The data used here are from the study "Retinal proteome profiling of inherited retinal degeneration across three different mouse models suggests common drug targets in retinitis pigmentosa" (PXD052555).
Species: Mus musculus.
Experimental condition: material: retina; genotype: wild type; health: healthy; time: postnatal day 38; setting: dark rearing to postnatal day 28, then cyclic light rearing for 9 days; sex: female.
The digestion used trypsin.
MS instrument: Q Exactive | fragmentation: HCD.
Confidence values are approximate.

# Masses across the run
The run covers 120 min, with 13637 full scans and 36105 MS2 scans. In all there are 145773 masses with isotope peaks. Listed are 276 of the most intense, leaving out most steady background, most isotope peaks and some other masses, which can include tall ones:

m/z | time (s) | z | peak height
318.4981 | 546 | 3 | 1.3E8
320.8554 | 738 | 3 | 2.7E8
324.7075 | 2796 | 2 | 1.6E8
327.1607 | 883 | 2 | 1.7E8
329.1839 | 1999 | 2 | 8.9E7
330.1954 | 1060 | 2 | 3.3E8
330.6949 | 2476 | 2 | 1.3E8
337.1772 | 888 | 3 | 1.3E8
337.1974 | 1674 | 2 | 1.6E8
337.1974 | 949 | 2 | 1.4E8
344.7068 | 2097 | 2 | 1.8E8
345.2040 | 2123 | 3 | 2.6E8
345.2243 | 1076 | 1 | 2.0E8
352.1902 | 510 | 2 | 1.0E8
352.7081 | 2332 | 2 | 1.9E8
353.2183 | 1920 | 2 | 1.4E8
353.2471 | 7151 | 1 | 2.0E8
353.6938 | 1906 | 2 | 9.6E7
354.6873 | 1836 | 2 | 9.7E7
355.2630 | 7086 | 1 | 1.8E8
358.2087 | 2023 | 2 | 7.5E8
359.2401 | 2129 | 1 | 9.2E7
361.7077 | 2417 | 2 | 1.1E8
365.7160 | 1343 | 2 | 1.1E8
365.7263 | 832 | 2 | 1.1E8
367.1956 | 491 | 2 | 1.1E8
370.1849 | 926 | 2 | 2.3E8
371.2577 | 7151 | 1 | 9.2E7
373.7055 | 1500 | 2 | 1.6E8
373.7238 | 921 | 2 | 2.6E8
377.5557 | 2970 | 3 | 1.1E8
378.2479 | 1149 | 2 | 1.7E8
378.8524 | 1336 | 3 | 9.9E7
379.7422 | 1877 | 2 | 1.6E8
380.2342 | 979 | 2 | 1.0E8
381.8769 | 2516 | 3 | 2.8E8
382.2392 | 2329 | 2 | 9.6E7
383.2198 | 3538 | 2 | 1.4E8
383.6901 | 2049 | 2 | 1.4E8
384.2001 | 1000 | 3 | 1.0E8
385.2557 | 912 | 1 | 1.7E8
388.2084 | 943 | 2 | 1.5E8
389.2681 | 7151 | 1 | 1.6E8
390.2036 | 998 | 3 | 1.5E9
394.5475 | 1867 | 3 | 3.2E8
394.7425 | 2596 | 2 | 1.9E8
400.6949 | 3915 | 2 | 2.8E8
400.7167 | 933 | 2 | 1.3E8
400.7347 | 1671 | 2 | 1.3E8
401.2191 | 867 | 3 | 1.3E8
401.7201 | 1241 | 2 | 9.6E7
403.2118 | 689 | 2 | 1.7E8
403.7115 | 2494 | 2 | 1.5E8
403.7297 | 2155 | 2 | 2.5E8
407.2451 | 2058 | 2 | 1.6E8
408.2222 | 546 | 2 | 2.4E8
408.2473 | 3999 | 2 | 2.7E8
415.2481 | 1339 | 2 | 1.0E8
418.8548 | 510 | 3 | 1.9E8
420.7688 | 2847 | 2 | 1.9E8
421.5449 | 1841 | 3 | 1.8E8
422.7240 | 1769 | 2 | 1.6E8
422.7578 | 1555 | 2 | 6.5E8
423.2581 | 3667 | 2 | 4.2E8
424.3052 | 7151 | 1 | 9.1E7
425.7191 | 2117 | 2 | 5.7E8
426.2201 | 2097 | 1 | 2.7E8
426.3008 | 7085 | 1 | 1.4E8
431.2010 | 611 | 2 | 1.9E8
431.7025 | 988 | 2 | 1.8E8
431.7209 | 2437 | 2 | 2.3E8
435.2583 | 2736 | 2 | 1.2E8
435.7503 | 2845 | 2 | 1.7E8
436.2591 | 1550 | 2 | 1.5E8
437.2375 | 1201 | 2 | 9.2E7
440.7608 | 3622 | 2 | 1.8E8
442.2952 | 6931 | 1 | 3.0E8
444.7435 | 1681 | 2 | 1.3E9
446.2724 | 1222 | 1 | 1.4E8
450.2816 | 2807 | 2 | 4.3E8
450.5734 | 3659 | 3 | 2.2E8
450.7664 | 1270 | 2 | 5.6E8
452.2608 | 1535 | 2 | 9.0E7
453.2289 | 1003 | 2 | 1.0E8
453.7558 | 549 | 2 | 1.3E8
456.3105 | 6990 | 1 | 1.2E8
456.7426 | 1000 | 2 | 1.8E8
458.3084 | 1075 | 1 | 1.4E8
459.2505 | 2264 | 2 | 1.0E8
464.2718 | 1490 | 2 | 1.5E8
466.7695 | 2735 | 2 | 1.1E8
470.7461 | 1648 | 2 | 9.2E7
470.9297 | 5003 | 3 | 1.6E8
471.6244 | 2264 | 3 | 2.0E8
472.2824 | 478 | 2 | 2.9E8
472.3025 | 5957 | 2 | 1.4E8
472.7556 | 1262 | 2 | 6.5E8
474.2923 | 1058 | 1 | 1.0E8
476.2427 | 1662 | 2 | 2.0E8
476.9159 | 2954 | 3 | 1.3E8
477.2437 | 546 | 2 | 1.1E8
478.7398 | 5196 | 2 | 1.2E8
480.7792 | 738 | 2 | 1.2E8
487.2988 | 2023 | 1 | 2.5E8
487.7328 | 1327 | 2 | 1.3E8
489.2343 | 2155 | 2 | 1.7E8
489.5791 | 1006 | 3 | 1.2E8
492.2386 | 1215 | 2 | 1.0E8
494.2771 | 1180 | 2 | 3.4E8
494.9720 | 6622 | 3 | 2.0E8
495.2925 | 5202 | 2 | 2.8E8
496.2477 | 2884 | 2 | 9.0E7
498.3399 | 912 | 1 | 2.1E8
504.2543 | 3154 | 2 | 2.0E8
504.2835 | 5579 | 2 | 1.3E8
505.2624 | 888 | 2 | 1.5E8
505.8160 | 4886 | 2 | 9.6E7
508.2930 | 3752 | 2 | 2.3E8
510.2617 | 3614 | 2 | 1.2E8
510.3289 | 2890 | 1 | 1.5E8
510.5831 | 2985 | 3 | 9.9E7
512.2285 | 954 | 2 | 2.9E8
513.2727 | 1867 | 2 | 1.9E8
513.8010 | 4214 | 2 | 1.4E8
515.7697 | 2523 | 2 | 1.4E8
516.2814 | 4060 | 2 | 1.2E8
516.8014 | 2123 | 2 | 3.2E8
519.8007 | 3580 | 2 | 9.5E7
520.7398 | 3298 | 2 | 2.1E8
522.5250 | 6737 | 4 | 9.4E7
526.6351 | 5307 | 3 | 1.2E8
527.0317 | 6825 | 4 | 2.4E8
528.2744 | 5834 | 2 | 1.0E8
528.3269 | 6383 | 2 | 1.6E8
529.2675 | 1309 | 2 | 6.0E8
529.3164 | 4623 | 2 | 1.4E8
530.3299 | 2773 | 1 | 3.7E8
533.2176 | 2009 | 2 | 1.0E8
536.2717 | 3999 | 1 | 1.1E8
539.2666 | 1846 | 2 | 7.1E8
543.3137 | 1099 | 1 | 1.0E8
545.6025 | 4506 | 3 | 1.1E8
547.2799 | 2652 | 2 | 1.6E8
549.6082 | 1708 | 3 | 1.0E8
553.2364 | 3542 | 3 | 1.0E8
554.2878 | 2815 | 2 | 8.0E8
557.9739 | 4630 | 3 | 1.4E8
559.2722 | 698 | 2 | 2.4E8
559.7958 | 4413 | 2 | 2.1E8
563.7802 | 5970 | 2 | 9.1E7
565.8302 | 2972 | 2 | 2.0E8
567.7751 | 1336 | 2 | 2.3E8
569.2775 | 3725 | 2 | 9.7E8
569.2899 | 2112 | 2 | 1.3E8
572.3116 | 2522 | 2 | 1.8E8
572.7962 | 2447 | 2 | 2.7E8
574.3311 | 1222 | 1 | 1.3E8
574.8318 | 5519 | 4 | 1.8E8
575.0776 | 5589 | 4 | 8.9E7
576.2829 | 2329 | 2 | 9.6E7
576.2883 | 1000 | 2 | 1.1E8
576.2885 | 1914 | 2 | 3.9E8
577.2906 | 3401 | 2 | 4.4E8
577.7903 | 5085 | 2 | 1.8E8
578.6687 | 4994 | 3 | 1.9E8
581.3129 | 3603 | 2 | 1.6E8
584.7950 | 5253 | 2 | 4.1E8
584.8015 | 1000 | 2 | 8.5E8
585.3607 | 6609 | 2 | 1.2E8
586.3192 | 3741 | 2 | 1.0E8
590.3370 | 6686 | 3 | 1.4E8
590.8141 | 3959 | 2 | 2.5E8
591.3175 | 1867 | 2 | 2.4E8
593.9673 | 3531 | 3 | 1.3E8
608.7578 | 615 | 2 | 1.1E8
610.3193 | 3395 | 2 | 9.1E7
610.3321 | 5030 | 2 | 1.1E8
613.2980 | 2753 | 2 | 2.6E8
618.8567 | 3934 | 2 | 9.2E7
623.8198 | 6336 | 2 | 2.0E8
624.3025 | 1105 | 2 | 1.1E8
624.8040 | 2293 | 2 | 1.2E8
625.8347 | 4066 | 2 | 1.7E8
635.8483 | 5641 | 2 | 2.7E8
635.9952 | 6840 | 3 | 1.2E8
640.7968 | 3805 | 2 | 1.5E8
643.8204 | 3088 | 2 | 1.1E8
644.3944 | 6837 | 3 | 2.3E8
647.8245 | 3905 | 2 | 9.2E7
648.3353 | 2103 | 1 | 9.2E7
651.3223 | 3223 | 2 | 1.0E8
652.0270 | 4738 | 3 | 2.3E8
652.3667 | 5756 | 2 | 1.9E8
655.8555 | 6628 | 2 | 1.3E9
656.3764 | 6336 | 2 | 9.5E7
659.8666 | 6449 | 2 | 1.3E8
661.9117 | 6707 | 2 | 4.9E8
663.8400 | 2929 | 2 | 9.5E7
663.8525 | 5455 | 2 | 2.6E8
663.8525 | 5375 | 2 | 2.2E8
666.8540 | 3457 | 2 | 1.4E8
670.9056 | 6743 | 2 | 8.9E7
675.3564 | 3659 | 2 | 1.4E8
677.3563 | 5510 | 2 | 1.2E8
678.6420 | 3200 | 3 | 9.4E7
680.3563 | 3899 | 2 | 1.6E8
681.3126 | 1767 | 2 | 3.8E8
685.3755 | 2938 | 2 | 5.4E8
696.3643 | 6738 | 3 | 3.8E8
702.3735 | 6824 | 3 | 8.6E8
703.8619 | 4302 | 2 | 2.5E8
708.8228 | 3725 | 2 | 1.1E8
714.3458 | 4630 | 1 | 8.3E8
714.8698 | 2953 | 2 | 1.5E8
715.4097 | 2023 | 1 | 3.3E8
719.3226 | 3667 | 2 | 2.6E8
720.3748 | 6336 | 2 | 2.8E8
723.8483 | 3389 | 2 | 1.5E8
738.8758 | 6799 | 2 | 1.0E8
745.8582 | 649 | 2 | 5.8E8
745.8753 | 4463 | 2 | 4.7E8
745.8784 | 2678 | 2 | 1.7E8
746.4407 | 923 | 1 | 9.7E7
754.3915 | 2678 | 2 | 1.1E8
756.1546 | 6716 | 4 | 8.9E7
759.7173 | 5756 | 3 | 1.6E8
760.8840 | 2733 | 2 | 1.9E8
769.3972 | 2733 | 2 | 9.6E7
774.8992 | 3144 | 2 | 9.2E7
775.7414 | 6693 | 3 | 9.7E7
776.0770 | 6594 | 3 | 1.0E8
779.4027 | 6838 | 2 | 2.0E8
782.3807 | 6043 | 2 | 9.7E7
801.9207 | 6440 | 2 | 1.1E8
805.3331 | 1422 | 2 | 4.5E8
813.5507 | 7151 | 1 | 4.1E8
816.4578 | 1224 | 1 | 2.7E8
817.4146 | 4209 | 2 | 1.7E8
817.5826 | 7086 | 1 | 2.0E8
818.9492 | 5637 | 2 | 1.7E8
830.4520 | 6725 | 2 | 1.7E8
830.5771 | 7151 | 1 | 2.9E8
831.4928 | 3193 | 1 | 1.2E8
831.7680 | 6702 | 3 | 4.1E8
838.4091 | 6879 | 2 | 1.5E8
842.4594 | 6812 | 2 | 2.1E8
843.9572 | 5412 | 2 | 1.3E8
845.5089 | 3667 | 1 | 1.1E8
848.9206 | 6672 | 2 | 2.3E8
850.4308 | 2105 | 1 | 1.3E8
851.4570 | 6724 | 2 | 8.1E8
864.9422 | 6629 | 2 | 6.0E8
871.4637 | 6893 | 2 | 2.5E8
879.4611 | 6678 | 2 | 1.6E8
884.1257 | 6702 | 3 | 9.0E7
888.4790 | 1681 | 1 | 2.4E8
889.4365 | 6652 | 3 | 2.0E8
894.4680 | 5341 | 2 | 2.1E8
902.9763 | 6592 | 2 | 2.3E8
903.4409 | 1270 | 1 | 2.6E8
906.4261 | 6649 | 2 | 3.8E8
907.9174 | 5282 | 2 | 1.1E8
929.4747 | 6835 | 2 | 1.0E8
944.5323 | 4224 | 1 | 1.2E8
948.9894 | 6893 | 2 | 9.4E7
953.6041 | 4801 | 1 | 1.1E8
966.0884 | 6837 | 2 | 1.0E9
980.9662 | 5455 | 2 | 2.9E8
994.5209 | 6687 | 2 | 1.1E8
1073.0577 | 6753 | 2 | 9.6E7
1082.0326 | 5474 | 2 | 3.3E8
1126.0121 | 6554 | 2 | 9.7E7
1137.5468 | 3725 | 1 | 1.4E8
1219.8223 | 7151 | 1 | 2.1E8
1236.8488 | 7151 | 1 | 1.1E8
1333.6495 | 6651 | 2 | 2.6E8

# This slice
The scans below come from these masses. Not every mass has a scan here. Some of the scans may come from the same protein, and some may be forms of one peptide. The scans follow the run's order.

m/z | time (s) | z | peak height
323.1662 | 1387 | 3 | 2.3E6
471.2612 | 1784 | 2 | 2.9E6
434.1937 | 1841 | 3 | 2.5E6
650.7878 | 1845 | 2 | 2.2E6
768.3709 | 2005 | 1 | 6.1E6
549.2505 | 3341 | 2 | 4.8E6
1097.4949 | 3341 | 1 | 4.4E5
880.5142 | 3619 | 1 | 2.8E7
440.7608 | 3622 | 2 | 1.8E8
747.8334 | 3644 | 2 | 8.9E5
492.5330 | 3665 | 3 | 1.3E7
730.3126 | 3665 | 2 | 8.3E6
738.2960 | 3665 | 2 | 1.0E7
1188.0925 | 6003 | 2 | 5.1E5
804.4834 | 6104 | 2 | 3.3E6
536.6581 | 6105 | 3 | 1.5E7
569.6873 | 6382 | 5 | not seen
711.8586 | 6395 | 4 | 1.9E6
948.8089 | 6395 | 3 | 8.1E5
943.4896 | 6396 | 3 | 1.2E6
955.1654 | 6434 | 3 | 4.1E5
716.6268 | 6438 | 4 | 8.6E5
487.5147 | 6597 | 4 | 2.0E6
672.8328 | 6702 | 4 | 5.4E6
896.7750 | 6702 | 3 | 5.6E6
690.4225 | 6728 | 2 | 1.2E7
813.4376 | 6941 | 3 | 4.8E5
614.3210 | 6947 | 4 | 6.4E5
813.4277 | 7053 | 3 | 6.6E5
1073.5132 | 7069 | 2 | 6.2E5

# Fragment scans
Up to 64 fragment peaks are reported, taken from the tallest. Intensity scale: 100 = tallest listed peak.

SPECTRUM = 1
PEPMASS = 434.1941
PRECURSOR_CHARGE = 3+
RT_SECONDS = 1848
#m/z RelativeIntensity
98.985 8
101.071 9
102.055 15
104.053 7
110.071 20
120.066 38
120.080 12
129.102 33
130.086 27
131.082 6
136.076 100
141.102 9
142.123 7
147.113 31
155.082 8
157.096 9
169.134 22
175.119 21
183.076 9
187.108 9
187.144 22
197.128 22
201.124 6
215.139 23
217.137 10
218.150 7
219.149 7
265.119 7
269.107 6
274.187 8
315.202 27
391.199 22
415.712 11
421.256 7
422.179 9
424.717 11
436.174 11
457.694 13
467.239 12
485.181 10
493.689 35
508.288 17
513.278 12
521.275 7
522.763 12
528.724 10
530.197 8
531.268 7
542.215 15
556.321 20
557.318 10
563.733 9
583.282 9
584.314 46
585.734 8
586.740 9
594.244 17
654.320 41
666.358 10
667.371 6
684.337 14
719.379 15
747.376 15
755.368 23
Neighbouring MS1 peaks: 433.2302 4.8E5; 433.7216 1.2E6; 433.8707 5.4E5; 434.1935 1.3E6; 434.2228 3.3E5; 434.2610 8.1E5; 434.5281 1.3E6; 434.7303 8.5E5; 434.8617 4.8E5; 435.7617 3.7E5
Identified fragments: y1 147.11, y2 218.15, y3 315.20, y9(2+) 528.72, y10(2+) 594.24, b7(2+) 436.17, b8(2+) 493.69, b9(2+) 542.22, y1-H2O 129.10, y1-NH3 130.09, y2-NH3 201.12, y10-NH3(2+) 585.73, b8-NH3(2+) 485.18, a2 217.14, Imm-Q 101.07, Imm-M 104.05, Imm-H 110.07
Best hit: LMHPQPEDPAK, carrying a calcium ion in place of two protons (+37.947 Da) at an undetermined site (fairly confident, 90%)
From: S-arrestin (Sag, P20443)

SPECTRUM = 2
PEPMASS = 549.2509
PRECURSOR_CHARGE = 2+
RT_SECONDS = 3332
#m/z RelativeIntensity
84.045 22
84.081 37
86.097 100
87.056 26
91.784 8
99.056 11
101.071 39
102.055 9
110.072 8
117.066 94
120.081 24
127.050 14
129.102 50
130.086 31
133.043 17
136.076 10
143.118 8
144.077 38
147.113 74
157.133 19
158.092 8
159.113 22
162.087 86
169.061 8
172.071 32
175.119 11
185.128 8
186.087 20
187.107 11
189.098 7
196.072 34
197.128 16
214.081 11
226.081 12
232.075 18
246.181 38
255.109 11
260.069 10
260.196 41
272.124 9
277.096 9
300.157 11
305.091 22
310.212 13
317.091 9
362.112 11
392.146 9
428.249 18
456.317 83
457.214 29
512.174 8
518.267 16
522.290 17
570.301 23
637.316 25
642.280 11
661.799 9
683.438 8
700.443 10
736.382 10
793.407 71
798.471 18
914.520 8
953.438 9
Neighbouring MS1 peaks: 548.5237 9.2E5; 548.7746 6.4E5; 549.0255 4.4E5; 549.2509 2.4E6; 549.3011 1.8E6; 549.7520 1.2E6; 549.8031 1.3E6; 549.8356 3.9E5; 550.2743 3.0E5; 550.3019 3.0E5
Identified fragments: y1 147.11, y2 246.18, y4 522.29, y5 637.32, y6 736.38, y7 793.41, y8 953.44, b2 305.09, b3 362.11, y1-H2O 129.10, y1-NH3 130.09, a1 117.07, a2 277.10, int GVD 272.12, int DFE 392.15, Imm-E-H2O 84.05, Imm-K-NH3 84.08, Imm-E 102.06, Imm-F 120.08, Imm-C(cam) 133.04
Best hit: [+57.0215]-SC[+57.0215]GVDFEVK (fairly confident, 85%)
From: S-arrestin (Sag, P20443)

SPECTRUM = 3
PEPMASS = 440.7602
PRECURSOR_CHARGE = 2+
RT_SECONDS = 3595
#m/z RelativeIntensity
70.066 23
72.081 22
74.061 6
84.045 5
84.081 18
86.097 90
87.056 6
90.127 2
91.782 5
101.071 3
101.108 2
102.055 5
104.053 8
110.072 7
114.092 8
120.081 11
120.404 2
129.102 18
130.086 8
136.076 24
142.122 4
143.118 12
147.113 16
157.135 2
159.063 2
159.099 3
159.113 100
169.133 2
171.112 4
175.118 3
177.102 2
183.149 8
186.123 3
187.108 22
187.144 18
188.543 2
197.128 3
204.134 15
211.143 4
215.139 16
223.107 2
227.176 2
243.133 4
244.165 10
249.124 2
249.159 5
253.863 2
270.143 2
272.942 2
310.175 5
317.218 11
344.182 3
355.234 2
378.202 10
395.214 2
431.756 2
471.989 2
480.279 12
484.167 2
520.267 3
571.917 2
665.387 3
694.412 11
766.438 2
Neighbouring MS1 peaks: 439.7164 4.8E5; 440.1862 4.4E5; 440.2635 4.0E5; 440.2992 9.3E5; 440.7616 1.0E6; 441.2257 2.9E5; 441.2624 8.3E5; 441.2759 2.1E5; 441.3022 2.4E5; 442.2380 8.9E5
Identified fragments: y1 147.11, y2 204.13, y3 317.22, y4 480.28, y6 694.41, b2 187.11, y1-H2O 129.10, y1-NH3 130.09, y2-H2O 186.12, b3-H2O 270.14, a2 159.11, precursor-H2O(2+) 431.76, int LG-CO 143.12, int LG 171.11, int TI-CO 187.14, int TI-H2O 197.13, int TI 215.14, int TIY 378.20, Imm-V 72.08, Imm-T 74.06, Imm-K-NH3 84.08, Imm-L/I 86.10, Imm-K 101.11, Imm-Y 136.08
Best hit: SVTIYLGK (confident, 99%)
From: S-arrestin (Sag, P20443)

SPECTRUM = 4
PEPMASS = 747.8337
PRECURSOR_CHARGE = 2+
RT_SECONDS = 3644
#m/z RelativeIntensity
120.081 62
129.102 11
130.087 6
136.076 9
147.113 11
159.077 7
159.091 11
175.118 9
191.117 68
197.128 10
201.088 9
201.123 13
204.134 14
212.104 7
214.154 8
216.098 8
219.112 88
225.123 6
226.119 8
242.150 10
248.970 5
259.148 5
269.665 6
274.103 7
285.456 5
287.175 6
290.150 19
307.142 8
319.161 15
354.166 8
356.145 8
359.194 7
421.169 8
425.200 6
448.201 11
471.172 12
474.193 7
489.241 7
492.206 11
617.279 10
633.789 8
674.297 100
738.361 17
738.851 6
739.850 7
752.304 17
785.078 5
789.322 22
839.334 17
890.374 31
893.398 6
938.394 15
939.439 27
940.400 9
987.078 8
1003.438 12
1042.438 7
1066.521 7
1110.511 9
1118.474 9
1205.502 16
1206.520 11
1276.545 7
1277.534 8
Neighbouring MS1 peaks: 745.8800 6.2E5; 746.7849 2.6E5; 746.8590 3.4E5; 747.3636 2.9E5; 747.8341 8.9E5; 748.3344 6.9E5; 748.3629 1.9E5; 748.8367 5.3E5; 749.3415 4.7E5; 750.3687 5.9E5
Identified fragments: y1 147.11, y2 319.16, y3 448.20, y5 674.30, y6 789.32, y7 890.37, y9 1118.47, y10 1205.50, y11 1276.55, b2 219.11, b3 290.15, b5 492.21, y1-H2O 129.10, y1-NH3 130.09, b5-H2O 474.19, a2 191.12, int AS 159.08, int ASD 274.10, int PEE 356.15, int FASD 421.17, int DPEE 471.17, Imm-F 120.08
Best hit: AFASDITDPEED[+57.0215]K (leaning, 70%)
From: S-arrestin (Sag, P20443), if the peptide is right

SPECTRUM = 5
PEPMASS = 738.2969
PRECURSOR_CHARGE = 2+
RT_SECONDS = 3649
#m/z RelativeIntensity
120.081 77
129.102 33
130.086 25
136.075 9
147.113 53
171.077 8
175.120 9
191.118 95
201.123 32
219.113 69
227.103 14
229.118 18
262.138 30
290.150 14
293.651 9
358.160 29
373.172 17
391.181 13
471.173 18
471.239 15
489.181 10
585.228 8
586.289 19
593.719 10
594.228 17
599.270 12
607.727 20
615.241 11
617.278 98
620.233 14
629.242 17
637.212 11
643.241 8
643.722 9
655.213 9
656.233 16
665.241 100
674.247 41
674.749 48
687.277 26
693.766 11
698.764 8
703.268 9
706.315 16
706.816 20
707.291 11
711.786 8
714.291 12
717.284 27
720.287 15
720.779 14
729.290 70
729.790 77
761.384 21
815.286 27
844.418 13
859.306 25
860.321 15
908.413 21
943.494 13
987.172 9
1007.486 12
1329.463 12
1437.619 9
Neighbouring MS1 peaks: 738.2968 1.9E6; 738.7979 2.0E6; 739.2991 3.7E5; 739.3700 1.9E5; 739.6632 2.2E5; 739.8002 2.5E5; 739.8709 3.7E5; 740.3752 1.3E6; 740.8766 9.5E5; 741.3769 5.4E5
Identified fragments: y1 147.11, y2 262.14, y3 391.18, y5 617.28, y10(2+) 593.72, y11(2+) 629.24, b2 219.11, b3 290.15, b6 643.24, b8 859.31, b12 1329.46, y1-H2O 129.10, y1-NH3 130.09, y3-H2O 373.17, y5-H2O 599.27, y6-H2O 714.29, y11-H2O(2+) 620.23, y12-H2O(2+) 693.77, a2 191.12, a6 615.24, precursor-H2O(2+) 729.29, precursor-NH3(2+) 729.79, int PE 227.10, int DPEE 471.17, Imm-F 120.08
Best hit: AFASDITDPEEDK and a calcium ion in place of two protons (+37.947 Da), position not fixed by the fragments (fairly confident, 90%)
From: S-arrestin (Sag, P20443)

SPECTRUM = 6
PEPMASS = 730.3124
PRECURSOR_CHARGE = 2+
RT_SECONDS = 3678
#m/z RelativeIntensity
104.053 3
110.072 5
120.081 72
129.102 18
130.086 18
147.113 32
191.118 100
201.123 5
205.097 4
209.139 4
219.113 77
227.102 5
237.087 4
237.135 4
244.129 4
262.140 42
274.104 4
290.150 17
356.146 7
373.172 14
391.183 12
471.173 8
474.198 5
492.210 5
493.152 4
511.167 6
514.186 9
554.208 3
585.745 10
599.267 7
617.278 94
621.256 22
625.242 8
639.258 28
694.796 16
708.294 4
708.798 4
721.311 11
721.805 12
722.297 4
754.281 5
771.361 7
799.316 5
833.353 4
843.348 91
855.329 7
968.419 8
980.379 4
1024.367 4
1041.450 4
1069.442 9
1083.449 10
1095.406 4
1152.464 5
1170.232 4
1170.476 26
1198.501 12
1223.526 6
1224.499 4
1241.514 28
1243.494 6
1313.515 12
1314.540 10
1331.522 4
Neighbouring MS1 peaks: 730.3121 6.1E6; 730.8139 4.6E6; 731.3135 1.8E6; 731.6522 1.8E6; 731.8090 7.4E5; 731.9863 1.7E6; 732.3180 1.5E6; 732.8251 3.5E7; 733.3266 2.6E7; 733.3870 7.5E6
Compared with scan 5, this peptide measures about 15.97 Da lighter. Shared peaks include that scan's b2, b3, y1, y2, y3 and y5. Shifted by that mass, divided by the ion's charge: scan 5's b8 to 843.35, b12 to 1313.52, y10(2+) to 585.75, y11(2+) to 621.26.
Identified fragments: y1 147.11, y2 262.14, y3 391.18, y5 617.28, y6 754.28, y7 855.33, y8 968.42, y9 1083.45, y10 1170.48, y10(2+) 585.75, y11 1241.51, y11(2+) 621.26, y12(2+) 694.80, b2 219.11, b3 290.15, b5 492.21, b8 843.35, b10 1069.44, b12 1313.52, y1-H2O 129.10, y1-NH3 130.09, y2-H2O 244.13, y3-H2O 373.17, y5-H2O 599.27, y10-H2O 1152.46, y11-NH3 1224.50, b5-H2O 474.20, a2 191.12, a10 1041.45, precursor-H2O(2+) 721.31, precursor-NH3(2+) 721.81, int PE 227.10, int ASD 274.10, int PEE 356.15, int PEED 471.17, int D[+21.9819]PEE 493.15, Imm-F 120.08
Best hit: AFASDITDPEEDK + a sodium ion in place of a proton (+21.982 Da) (site open) (fairly confident, 90%)
From: S-arrestin (Sag, P20443)

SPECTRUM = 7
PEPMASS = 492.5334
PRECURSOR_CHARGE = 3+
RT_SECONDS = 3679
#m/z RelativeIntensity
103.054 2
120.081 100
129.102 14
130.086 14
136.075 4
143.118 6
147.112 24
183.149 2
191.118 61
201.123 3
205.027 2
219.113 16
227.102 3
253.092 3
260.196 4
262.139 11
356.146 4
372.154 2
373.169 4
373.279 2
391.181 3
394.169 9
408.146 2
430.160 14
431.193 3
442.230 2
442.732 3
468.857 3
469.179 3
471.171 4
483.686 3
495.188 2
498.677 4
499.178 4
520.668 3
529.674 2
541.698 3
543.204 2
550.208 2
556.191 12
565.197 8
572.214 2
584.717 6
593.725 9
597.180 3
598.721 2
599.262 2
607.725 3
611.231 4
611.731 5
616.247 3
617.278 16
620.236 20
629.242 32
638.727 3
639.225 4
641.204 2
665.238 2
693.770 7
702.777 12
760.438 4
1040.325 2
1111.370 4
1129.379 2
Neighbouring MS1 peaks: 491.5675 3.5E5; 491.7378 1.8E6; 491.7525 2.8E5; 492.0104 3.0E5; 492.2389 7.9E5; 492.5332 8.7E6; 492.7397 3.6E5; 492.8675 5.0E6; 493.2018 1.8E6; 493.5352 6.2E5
The same neutral mass as scan 5, in a different charge state and at about the same time. A modification may sit on another residue here, which would move the fragments between the two sites. Shared peaks include scan 5's b2, y1, y2, y3, y5, y10(2+) and y11(2+).
Identified fragments: y1 147.11, y2 262.14, y3 391.18, y5 617.28, y9(2+) 550.21, y10(2+) 593.73, y11(2+) 629.24, y12(2+) 702.78, b2 219.11, y1-H2O 129.10, y1-NH3 130.09, y3-H2O 373.17, y5-H2O 599.26, y8-H2O(2+) 483.69, y9-NH3(2+) 541.70, y10-H2O(2+) 584.72, y11-H2O(2+) 620.24, y12-H2O(2+) 693.77, a2 191.12, int PE 227.10, int PEE 356.15, int PEED 471.17, Imm-F 120.08
Best hit: AFASDITDPEEDK with a calcium ion in place of two protons (+37.947 Da); the site is not settled (fairly confident, 90%)
From: S-arrestin (Sag, P20443)

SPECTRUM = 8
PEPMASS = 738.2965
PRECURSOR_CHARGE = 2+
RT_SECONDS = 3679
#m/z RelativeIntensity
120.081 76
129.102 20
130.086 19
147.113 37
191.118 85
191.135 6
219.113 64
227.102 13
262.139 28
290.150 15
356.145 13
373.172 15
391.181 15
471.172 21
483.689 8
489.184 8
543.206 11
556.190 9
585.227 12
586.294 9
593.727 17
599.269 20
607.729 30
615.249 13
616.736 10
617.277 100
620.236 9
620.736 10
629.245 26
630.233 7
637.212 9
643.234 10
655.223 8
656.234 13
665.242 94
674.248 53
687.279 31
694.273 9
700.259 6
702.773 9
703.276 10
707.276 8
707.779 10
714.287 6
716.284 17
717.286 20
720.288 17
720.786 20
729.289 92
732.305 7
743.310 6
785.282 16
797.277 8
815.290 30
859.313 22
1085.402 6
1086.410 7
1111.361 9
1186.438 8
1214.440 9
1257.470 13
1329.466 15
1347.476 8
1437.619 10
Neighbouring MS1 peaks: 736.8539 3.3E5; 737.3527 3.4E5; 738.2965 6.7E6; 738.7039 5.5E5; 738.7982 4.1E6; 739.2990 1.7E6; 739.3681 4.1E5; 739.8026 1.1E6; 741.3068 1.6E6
The same neutral mass as scan 7, in a different charge state and at about the same time. A modification may sit on another residue here, which would move the fragments between the two sites. Recurring here: that scan's b2, y1, y2, y3, y5, y10(2+), y11(2+) and y12(2+).
Identified fragments: y1 147.11, y2 262.14, y3 391.18, y5 617.28, y6 732.31, y10 1186.44, y10(2+) 593.73, y11 1257.47, y11(2+) 629.25, y12(2+) 702.77, b2 219.11, b3 290.15, b6 643.23, b8 859.31, b10 1085.40, b11 1214.44, b12 1329.47, y1-H2O 129.10, y1-NH3 130.09, y3-H2O 373.17, y5-H2O 599.27, y6-H2O 714.29, y11-H2O(2+) 620.24, y11-NH3(2+) 620.74, y12-NH3(2+) 694.27, a2 191.12, precursor-H2O(2+) 729.29, int PE 227.10, int PEE 356.15, int DPEE 471.17, Imm-F 120.08, y12(2+) 13C 703.28, b10 13C 1086.41
Best hit: AFASDITDPEEDK with a calcium ion in place of two protons (+37.947 Da); the site is not settled (fairly confident, 90%)
From: S-arrestin (Sag, P20443)

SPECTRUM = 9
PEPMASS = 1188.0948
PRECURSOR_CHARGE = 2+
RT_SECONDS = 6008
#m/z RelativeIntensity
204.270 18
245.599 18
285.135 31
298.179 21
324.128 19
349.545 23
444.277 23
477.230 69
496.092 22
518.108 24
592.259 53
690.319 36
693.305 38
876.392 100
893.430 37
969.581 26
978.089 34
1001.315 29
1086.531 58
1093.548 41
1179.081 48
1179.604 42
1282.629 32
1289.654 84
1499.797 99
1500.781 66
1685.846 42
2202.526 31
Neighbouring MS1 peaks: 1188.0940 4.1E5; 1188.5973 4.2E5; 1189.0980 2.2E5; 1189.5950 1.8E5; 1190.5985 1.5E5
Identified fragments: y4 477.23, y5 592.26, y6 693.31, y8 893.43, y10 1093.55, y12 1289.65, y14 1499.80, y16 1685.85, b5 690.32, b7 876.39, b9 1086.53, b11 1282.63, precursor-H2O(2+) 1179.08, int FH 285.14, int PVT 298.18, int HGE 324.13
Best hit: EIYFHGEPIPVTVTVTN[+0.9840]NTDK (fairly confident, 90%)
From: S-arrestin (Sag, P20443)

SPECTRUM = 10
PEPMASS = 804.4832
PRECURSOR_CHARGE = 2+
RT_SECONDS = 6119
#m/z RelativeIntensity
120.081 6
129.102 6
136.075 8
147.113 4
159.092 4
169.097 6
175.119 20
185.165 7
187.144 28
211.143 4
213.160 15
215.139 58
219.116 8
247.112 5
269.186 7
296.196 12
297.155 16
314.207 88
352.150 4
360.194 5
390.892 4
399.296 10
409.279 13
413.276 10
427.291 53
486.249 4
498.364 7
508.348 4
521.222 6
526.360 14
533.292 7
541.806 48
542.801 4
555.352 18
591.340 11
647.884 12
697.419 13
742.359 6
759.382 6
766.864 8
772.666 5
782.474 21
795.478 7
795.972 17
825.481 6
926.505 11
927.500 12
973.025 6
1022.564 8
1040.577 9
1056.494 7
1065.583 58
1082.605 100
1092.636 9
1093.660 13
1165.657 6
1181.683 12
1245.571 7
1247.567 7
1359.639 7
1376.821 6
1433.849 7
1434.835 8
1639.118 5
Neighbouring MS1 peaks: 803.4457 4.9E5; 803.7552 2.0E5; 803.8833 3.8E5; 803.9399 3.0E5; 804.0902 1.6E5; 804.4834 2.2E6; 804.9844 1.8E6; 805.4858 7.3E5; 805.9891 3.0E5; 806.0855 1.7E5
Identified fragments: y1 175.12, y6 759.38, y9 1082.61, y9(2+) 541.81, y10 1181.68, y10(2+) 591.34, y11(2+) 647.88, y12(2+) 697.42, b2 215.14, b3 314.21, b4 427.29, b5 526.36, b13 1433.85, y6-NH3 742.36, y9-NH3 1065.58, y9-NH3(2+) 533.29, b3-H2O 296.20, b4-H2O 409.28, b5-H2O 508.35, a2 187.14, a4 399.30, a5 498.36, precursor-H2O(2+) 795.48, precursor-NH3(2+) 795.97, int LV-CO 185.17, int PL 211.14, int LV 213.16
Best hit: TLVLVPLLANNRER (fairly confident, 90%)
From: S-arrestin (Sag, P20443)

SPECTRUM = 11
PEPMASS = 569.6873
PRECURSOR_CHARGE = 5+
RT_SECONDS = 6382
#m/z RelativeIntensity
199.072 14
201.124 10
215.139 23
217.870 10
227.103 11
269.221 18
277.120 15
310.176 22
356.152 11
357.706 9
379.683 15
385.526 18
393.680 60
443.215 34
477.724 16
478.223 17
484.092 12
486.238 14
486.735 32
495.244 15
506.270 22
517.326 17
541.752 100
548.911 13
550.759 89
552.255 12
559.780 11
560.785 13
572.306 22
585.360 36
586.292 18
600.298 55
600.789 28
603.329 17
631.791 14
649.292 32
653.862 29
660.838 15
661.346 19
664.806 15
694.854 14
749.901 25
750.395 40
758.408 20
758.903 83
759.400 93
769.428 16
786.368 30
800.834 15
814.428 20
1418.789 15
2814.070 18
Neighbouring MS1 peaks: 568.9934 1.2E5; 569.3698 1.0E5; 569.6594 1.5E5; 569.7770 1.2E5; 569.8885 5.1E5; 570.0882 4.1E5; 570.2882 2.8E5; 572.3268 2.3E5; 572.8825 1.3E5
Identified fragments: y5 585.36, y11(2+) 603.33, y12(2+) 660.84, y14(2+) 758.90, b5 649.29, b6 786.37, b6(2+) 393.68, b7(2+) 443.22, b8(2+) 486.74, b9(2+) 550.76, b10(2+) 600.30, b11(2+) 664.81, y14-H2O(2+) 749.90, y14-NH3(2+) 750.40, y15-H2O(2+) 814.43, b8-H2O(2+) 477.72, b8-NH3(2+) 478.22, b9-H2O(2+) 541.75, int EP 227.10, y12(2+) 13C 661.35, y14(2+) 13C 759.40
Best hit: RDYVDHVSQVEPVDGVVLVDPELVK, carrying a calcium ion in place of two protons (+37.947 Da) at an undetermined site (tentative, 40%)
From: S-arrestin (Sag, P20443), if the peptide is right

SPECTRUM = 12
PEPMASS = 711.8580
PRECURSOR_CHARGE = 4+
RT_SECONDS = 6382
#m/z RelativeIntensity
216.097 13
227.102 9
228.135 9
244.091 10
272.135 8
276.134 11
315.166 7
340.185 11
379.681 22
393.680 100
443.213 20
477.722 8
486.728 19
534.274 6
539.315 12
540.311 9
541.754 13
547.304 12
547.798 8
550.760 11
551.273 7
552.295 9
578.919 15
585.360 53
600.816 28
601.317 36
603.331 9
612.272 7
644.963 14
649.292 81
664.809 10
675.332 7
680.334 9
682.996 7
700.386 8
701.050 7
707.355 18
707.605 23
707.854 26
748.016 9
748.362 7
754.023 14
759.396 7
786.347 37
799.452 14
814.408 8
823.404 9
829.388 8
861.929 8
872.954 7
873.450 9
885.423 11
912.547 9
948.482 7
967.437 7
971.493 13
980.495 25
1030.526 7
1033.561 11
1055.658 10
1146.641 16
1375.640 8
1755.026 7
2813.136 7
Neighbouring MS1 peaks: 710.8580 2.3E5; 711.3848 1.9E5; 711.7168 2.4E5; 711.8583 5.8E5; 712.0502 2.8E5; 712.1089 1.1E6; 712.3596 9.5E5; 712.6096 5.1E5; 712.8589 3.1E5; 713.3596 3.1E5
Identified fragments: y5 585.36, y6 700.39, y7 799.45, y8 912.55, y16(2+) 872.95, y18(2+) 980.50, b2 272.14, b4 534.27, b5 649.29, b6 786.35, b6(2+) 393.68, b7 885.42, b7(2+) 443.21, b8(2+) 486.73, b9(2+) 550.76, b11(2+) 664.81, b15(3+) 578.92, b17(3+) 644.96, b20(3+) 754.02, b22(3+) 829.39, y15-H2O(2+) 814.41, y18-H2O(2+) 971.49, b8-H2O(2+) 477.72, b9-H2O(2+) 541.75, precursor-H2O(4+) 707.36, precursor-NH3(4+) 707.61, int SQ 216.10, int EP 227.10, int QV 228.14, int VSQ 315.17, int PEL 340.19, precursor-NH3(4+) 13C 707.85, y16(2+) 13C 873.45
Best hit: RDYVDHVSQVEPVDGVVLVDPELVK, carrying a calcium ion in place of two protons (+37.947 Da) at an undetermined site (fairly confident, 90%)
From: S-arrestin (Sag, P20443)

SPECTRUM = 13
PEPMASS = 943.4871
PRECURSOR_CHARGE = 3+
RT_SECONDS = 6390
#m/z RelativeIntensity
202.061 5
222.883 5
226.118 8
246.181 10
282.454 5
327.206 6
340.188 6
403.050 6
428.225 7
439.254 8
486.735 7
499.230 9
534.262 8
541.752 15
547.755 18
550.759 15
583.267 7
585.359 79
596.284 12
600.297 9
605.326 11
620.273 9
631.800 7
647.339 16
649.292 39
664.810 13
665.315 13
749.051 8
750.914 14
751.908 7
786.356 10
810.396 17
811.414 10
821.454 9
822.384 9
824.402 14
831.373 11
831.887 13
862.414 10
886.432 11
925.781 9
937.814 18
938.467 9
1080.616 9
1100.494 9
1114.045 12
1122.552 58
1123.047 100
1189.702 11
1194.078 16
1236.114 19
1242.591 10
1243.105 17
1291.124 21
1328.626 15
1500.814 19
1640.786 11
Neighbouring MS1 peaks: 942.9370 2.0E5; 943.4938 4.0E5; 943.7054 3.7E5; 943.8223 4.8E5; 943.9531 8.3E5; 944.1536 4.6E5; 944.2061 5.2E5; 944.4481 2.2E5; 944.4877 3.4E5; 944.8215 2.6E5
Identified fragments: y2 246.18, y5 585.36, y7 821.45, y11 1189.70, y14 1500.81, y14(2+) 750.91, b4 534.26, b5 649.29, b6 786.36, b8(2+) 486.74, b9 1100.49, b9(2+) 550.76, b10(2+) 600.30, b11 1328.63, b11(2+) 664.81, b20(2+) 1122.55, b9-H2O(2+) 541.75, b20-NH3(2+) 1114.05, precursor-NH3(3+) 937.81, int PEL 340.19, int PELV 439.25, b11(2+) 13C 665.32, b20(2+) 13C 1123.05
Best hit: RDYVDHVSQVEPVDGVVLVDPELVK, carrying a sodium ion in place of a proton (+21.982 Da) at an undetermined site (tentative, 40%)
From: S-arrestin (Sag, P20443), if the peptide is right

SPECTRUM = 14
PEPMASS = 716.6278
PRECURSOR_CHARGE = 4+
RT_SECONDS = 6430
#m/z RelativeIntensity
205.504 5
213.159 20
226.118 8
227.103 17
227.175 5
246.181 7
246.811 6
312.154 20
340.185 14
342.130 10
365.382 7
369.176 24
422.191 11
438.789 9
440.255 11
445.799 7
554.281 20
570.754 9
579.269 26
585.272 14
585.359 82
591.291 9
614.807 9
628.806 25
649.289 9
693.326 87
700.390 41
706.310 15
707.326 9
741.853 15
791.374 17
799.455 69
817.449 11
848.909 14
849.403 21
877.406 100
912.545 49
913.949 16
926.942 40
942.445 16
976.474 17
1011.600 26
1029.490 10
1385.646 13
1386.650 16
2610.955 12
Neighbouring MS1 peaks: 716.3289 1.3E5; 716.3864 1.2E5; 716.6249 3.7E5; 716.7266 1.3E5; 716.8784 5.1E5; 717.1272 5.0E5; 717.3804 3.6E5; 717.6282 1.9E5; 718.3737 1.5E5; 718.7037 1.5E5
Identified fragments: y2 246.18, y5 585.36, y6 700.39, y7 799.46, y8 912.55, y9 1011.60, b4 591.29, b5 706.31, b6(2+) 422.19, b7 942.45, b8 1029.49, b9(2+) 579.27, b10(2+) 628.81, b11 1385.65, b11(2+) 693.33, b12(2+) 741.85, b13(2+) 791.37, b14(2+) 848.91, b15(2+) 877.41, b15(3+) 585.27, b16(2+) 926.94, b17(2+) 976.47, b9-NH3(2+) 570.75, int VL 213.16, int EP 227.10, int PVD 312.15, int PEL 340.19, int DPE 342.13, int PVDG 369.18, b14(2+) 13C 849.40, b11 13C 1386.65
Best hit: RD[+57.0215]YVDHVSQVEPVDGVVLVDPELVK (doubtful, 20%) or [+57.0215]-RDYVDHVSQVEPVDGVVLVDPELVK (doubtful, 15%) or RDYVDH[+57.0215]VSQVEPVDGVVLVDPELVK (doubtful, 10%)
Same sequence; the site is what is uncertain.
From: S-arrestin (Sag, P20443), if the peptide is right

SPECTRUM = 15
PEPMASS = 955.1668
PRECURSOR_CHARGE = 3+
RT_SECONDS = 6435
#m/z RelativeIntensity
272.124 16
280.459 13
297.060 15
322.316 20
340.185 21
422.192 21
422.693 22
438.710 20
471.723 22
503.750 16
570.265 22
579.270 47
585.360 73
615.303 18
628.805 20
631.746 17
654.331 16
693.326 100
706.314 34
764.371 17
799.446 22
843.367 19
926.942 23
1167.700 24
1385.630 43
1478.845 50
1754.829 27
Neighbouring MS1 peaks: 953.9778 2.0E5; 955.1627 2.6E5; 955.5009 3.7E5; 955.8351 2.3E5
Identified fragments: y5 585.36, y7 799.45, y11 1167.70, y14 1478.85, b5 706.31, b6 843.37, b6(2+) 422.19, b7(2+) 471.72, b9(2+) 579.27, b10(2+) 628.81, b11 1385.63, b11(2+) 693.33, b16(2+) 926.94, b9-H2O(2+) 570.27, int VDG 272.12, int PEL 340.19, b6(2+) 13C 422.69
Best hit: [+57.0215]-RDYVDHVSQVEPVDGVVLVDPELVK (doubtful, 30%)
From: S-arrestin (Sag, P20443), if the peptide is right

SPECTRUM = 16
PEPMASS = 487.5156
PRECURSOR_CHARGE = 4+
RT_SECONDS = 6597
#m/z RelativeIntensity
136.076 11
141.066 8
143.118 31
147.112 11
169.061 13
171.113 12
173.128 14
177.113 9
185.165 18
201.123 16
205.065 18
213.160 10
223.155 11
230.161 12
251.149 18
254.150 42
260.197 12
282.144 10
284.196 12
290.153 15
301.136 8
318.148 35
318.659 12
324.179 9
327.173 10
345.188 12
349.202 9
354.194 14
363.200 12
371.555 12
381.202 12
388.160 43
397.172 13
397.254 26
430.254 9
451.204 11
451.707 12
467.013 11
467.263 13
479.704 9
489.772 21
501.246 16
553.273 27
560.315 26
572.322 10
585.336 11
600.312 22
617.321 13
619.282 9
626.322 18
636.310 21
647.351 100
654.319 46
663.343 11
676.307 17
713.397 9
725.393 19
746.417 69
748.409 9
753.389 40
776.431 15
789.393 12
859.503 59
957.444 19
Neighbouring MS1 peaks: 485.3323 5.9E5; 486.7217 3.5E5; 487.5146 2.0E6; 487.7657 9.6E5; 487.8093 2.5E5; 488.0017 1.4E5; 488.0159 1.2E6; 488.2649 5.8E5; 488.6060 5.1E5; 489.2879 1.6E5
Identified fragments: y1 147.11, y2 260.20, y3 397.25, y4 560.32, y5 647.35, y5(2+) 324.18, y6 746.42, y7 859.50, y7(2+) 430.25, b2-H2O 169.06, b3-H2O 282.14, b4-H2O 397.17, b5-H2O 553.27, b6-H2O 654.32, b7-H2O 753.39, b8-NH3(2+) 451.20, b9-H2O 957.44, int GI-CO 143.12, int GI 171.11, int TV-CO 173.13, int LV-CO 185.17, int TV 201.12, int M[+15.9949]G 205.07, int LV 213.16, int HI-CO 223.16, int HI 251.15, int GIL 284.20, int M[+15.9949]GI 318.15, int SYH 388.16, int SYHI 501.25, Imm-Y 136.08, b8-NH3(2+) 13C 451.71
Best hit: EGIDRTVM[+15.9949]GILVSYHIK (fairly confident, 90%)
From: S-arrestin (Sag, P20443)

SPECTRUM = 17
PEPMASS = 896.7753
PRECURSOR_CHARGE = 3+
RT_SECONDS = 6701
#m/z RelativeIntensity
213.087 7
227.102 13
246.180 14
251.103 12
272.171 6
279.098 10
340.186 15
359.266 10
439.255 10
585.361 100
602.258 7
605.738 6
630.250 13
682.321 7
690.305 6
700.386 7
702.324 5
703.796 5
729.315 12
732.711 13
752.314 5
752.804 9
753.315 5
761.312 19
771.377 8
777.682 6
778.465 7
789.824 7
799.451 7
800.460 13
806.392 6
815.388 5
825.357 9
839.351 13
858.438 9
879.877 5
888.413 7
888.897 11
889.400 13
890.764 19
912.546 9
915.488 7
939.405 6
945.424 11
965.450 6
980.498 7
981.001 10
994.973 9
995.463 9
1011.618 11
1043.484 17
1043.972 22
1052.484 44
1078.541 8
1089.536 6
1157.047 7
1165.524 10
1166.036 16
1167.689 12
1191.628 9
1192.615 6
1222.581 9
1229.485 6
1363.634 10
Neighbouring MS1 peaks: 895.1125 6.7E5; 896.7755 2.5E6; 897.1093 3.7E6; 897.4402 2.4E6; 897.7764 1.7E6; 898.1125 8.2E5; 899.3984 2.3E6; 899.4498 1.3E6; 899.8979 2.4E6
Compared with scan 12, this peptide measures about 156.10 Da lighter. Recurring here: that scan's y5, y6, y7, y8 and y18(2+). Moved by the same mass: that scan's b6 to 630.25 (b5 here), b7 to 729.32 (b6 here).
Identified fragments: y2 246.18, y3 359.27, y5 585.36, y6 700.39, y7 799.45, y8 912.55, y9 1011.62, y11 1167.69, y18(2+) 980.50, b2 279.10, b5 630.25, b6 729.32, b9 1043.48, b10(2+) 605.74, b12(2+) 703.80, b13(2+) 761.31, b14(2+) 789.82, b15(2+) 839.35, b16(2+) 888.90, b17(2+) 945.42, b18(2+) 994.97, b19(2+) 1052.48, b21(2+) 1165.52, b13-H2O(2+) 752.31, b13-NH3(2+) 752.80, b16-H2O(2+) 879.88, b19-NH3(2+) 1043.97, a2 251.10, a5 602.26, precursor-H2O(3+) 890.76, int DP 213.09, int PE 227.10, int PEL 340.19, int PELV 439.26, b16(2+) 13C 889.40, y18(2+) 13C 981.00
Best hit: DYVDHVSQVEPVDGVVLVDPELVK with a calcium ion in place of two protons (+37.947 Da); the site is not settled (fairly confident, 90%)
From: S-arrestin (Sag, P20443)

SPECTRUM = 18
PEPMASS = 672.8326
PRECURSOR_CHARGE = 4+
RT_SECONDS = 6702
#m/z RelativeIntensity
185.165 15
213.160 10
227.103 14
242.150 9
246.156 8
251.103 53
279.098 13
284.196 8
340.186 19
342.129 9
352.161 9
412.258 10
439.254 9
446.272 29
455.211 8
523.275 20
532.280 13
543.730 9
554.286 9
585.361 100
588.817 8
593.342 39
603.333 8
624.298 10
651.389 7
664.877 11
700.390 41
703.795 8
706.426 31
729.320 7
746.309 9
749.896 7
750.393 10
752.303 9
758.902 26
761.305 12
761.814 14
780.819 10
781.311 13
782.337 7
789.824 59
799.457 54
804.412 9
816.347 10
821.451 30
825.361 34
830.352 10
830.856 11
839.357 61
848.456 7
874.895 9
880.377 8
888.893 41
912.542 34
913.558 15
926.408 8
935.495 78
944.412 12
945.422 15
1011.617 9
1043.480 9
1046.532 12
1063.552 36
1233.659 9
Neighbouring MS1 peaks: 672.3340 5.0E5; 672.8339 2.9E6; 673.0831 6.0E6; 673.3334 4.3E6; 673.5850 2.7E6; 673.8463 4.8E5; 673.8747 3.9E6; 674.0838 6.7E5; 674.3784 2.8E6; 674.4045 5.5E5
Same neutral mass as scan 17, at another charge and at about the same time. Shared peaks include scan 17's b14(2+), b15(2+), b16(2+), y5, y6, y7, y8 and y9.
Identified fragments: y5 585.36, y6 700.39, y7 799.46, y8 912.54, y9 1011.62, b2 279.10, b6 729.32, b7 816.35, b8 944.41, b9 1043.48, b12(2+) 703.80, b14(2+) 789.82, b15(2+) 839.36, b16(2+) 888.89, b8-H2O 926.41, b13-H2O(2+) 752.30, b14-H2O(2+) 780.82, b14-NH3(2+) 781.31, b15-H2O(2+) 830.35, b16-NH3(2+) 880.38, a2 251.10, int VL-CO 185.17, int VL 213.16, int PE 227.10, int PEL 340.19, int DPE 342.13, int VDH 352.16, int PELV 439.25, int DPEL 455.21, b15-H2O(2+) 13C 830.86
Best hit: DYVDHVSQVEPVDGVVLVDPELVK with a calcium ion in place of two protons (+37.947 Da); the site is not settled (fairly confident, 90%)
From: S-arrestin (Sag, P20443)

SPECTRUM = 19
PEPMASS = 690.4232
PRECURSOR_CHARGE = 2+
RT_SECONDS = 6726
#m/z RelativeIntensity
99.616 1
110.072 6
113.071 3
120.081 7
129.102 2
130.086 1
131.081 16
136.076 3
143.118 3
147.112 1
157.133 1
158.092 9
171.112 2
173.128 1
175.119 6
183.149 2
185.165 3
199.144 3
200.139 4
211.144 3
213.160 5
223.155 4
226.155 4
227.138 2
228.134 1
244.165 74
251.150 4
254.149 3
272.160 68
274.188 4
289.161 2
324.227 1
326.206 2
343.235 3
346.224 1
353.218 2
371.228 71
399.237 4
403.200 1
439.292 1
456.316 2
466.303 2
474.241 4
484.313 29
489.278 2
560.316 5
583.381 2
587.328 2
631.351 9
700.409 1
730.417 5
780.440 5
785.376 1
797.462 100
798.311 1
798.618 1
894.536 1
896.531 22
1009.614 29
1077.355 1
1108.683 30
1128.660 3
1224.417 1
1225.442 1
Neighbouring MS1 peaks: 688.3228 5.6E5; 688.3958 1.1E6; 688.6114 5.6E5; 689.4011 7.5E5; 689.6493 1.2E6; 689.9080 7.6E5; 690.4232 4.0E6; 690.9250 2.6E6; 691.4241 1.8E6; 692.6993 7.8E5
Identified fragments: y1 175.12, y2 289.16, y3 403.20, y4 474.24, y5 587.33, y6 700.41, y7 797.46, y7(2+) 399.24, y8 896.53, y9 1009.61, y10 1108.68, b2 272.16, b3 371.23, b4 484.31, b5 583.38, y1-NH3 158.09, y7-NH3 780.44, b2-H2O 254.15, b3-H2O 353.22, b4-H2O 466.30, a1 131.08, a2 244.17, a3 343.24, a4 456.32, int PL-CO 183.15, int LV-CO 185.17, int PL 211.14, int LV 213.16, int PLL 324.23
Best hit: [+57.0215]-TLVLVPLLANNR (tentative, 60%)
From: S-arrestin (Sag, P20443), if the peptide is right

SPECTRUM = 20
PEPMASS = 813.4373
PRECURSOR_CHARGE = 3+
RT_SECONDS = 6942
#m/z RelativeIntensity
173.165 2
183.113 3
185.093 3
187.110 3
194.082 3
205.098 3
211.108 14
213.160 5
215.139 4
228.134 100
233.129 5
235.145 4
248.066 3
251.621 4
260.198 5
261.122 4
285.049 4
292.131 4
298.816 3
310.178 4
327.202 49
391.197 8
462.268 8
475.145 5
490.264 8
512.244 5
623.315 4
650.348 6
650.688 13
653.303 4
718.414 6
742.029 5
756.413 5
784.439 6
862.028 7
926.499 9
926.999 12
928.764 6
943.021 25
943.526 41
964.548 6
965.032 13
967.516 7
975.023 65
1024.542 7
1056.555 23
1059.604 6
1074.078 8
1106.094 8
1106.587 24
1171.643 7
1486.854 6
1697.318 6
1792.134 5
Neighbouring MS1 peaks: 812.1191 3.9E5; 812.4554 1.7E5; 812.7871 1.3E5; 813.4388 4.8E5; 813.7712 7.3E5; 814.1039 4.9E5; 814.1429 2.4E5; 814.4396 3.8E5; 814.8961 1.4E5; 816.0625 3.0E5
Identified fragments: y2 260.20, y17(2+) 926.50, y18(2+) 975.02, y19(2+) 1056.56, y20(2+) 1106.09, b2 228.13, b3 327.20, b4 490.26, y18-CH4SO(2+) 943.02, b2-NH3 211.11, b3-NH3 310.18, a4 462.27, int SV 187.11, int VL 213.16, int LT 215.14, int YP-CO 233.13, int YP 261.12, int QVY 391.20, y17(2+) 13C 927.00, y18-CH4SO(2+) 13C 943.53
Best hit: VQVYPPVGAM[+15.9949]SVLTQLQESLLK with a sodium ion in place of a proton (+21.982 Da) (unlocalised) (doubtful, 25%) or VQVYPP[+15.9949]VGAMSVLTQLQESLLK with a sodium ion in place of a proton (+21.982 Da) (unlocalised) (doubtful, 15%)
Same sequence; the site is what is uncertain.
From: S-arrestin (Sag, P20443), if the peptide is right

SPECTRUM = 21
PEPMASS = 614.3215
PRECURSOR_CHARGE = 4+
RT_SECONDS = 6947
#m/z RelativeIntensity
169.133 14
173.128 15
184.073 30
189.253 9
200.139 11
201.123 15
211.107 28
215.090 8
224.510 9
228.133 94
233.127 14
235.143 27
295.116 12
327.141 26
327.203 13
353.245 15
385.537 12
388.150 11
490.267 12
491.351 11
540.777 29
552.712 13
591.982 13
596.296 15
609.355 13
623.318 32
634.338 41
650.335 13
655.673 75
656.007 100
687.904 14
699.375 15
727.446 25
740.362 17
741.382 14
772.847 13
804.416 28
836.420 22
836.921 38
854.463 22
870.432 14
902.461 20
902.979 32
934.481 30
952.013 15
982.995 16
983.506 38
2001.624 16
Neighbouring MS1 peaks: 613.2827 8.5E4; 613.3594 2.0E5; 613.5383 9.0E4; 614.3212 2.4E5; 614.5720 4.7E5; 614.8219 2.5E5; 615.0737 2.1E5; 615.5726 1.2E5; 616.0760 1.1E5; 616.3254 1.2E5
Identified fragments: y15(2+) 836.42, y17(2+) 934.48, b2 228.13, b3 327.20, b4 490.27, y15-CH4SO(2+) 804.42, b2-NH3 211.11, a2 200.14, y15(2+) 13C 836.92
Best hit: VQVYPPVGAM[+15.9949]SVLTQLQESLLK with a calcium ion in place of two protons (+37.947 Da) (unlocalised) (doubtful, 35%)
From: S-arrestin (Sag, P20443), if the peptide is right

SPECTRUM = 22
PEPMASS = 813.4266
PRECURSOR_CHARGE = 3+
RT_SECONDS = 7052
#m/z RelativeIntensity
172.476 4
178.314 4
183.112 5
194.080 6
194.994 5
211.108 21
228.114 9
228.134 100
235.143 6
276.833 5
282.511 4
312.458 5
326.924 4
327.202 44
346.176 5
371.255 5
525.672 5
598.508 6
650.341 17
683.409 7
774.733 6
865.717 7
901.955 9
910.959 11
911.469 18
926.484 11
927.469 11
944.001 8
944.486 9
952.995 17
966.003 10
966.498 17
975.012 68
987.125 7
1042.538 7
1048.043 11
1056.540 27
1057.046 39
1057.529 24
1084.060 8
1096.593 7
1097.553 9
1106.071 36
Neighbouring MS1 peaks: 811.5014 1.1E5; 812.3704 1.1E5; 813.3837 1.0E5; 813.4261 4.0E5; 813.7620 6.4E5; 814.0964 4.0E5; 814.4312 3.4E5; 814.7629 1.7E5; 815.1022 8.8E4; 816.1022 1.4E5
Identified fragments: y9 1097.55, y17(2+) 926.48, y18(2+) 975.01, y19(2+) 1056.54, y20(2+) 1106.07, b2 228.13, b3 327.20, b10 1042.54, y18-H2O(2+) 966.00, y18-NH3(2+) 966.50, b2-NH3 211.11, y19(2+) 13C 1057.05
Best hit: VQVYPPVGAMSVLTQLQESLLK with a calcium ion in place of two protons (+37.947 Da); the site is not settled (tentative, 40%)
From: S-arrestin (Sag, P20443), if the peptide is right

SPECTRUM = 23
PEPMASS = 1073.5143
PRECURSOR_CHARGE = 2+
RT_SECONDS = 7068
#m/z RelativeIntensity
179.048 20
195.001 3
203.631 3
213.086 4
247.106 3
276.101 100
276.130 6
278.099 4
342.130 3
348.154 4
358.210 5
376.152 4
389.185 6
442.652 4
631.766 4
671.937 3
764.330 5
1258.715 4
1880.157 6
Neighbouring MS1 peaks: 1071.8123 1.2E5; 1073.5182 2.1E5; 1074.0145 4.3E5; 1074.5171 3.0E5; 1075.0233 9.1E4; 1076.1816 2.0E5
Identified fragments: y1 179.05, y2 276.10, y3 389.19, y6 764.33, int PD 213.09, int PFL 358.21, int PDY 376.15
Best hit: LGDNTYPFLLTFPDYLPC[+57.0215] (tentative, 60%)
From: S-arrestin (Sag, P20443), if the peptide is right

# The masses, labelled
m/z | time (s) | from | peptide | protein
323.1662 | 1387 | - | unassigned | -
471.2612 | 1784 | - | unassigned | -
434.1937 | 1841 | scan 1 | LMHPQPEDPAK with a calcium ion in place of two protons (+37.947 Da); the site is not settled | Sag
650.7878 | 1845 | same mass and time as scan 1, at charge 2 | LMHPQPEDPAK with a calcium ion in place of two protons (+37.947 Da); the site is not settled | Sag
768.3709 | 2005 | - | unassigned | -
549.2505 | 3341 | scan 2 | [+57.0215]-SC[+57.0215]GVDFEVK | Sag
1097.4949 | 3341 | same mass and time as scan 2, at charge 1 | [+57.0215]-SC[+57.0215]GVDFEVK | Sag
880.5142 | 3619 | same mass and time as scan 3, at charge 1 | SVTIYLGK | Sag
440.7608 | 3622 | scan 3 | SVTIYLGK | Sag
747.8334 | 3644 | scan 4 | AFASDITDPEED[+57.0215]K (uncertain) | Sag, if the peptide is right
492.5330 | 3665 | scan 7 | AFASDITDPEEDK and a calcium ion in place of two protons (+37.947 Da), position not fixed by the fragments | Sag
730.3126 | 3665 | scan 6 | AFASDITDPEEDK plus a sodium ion in place of a proton (+21.982 Da), site not determined | Sag
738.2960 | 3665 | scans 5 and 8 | AFASDITDPEEDK plus a calcium ion in place of two protons (+37.947 Da), site not determined | Sag
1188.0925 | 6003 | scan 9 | EIYFHGEPIPVTVTVTN[+0.9840]NTDK | Sag
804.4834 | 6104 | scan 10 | TLVLVPLLANNRER | Sag
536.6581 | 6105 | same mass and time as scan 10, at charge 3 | TLVLVPLLANNRER | Sag
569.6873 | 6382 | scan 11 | RDYVDHVSQVEPVDGVVLVDPELVK plus a calcium ion in place of two protons (+37.947 Da), site not determined (only a guess) | Sag, if the peptide is right
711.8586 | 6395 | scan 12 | RDYVDHVSQVEPVDGVVLVDPELVK plus a calcium ion in place of two protons (+37.947 Da), site not determined | Sag
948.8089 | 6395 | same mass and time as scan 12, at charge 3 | RDYVDHVSQVEPVDGVVLVDPELVK, carrying a calcium ion in place of two protons (+37.947 Da) at an undetermined site | Sag
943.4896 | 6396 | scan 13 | RDYVDHVSQVEPVDGVVLVDPELVK, carrying a sodium ion in place of a proton (+21.982 Da) at an undetermined site (only a guess) | Sag, if the peptide is right
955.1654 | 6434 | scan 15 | [+57.0215]-RDYVDHVSQVEPVDGVVLVDPELVK (only a guess) | Sag, if the peptide is right
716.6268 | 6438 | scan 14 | RD[+57.0215]YVDHVSQVEPVDGVVLVDPELVK (only a guess) | Sag, if the peptide is right
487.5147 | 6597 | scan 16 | EGIDRTVM[+15.9949]GILVSYHIK | Sag
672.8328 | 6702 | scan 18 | DYVDHVSQVEPVDGVVLVDPELVK plus a calcium ion in place of two protons (+37.947 Da), site not determined | Sag
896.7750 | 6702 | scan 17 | DYVDHVSQVEPVDGVVLVDPELVK plus a calcium ion in place of two protons (+37.947 Da), site not determined | Sag
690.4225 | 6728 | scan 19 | [+57.0215]-TLVLVPLLANNR (uncertain) | Sag, if the peptide is right
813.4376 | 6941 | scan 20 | VQVYPPVGAM[+15.9949]SVLTQLQESLLK + a sodium ion in place of a proton (+21.982 Da) (site open) (only a guess) | Sag, if the peptide is right
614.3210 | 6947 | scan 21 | VQVYPPVGAM[+15.9949]SVLTQLQESLLK, carrying a calcium ion in place of two protons (+37.947 Da) at an undetermined site (only a guess) | Sag, if the peptide is right
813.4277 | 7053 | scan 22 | VQVYPPVGAMSVLTQLQESLLK and a calcium ion in place of two protons (+37.947 Da), position not fixed by the fragments (only a guess) | Sag, if the peptide is right
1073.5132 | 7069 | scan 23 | LGDNTYPFLLTFPDYLPC[+57.0215] (uncertain) | Sag, if the peptide is right

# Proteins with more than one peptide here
- Scans 1, 2, 3, 5, 6, 7, 8, 9, 10, 12, 16, 17 and 18: 9 peptides of S-arrestin (Sag, P20443). These scans cover residues 22-54, 143-164, 213-233, 278-291, 315-331 and 356-366 of its 403 residues. Scans 4, 11, 13, 14, 15, 19, 20, 21, 22 and 23 may belong here too.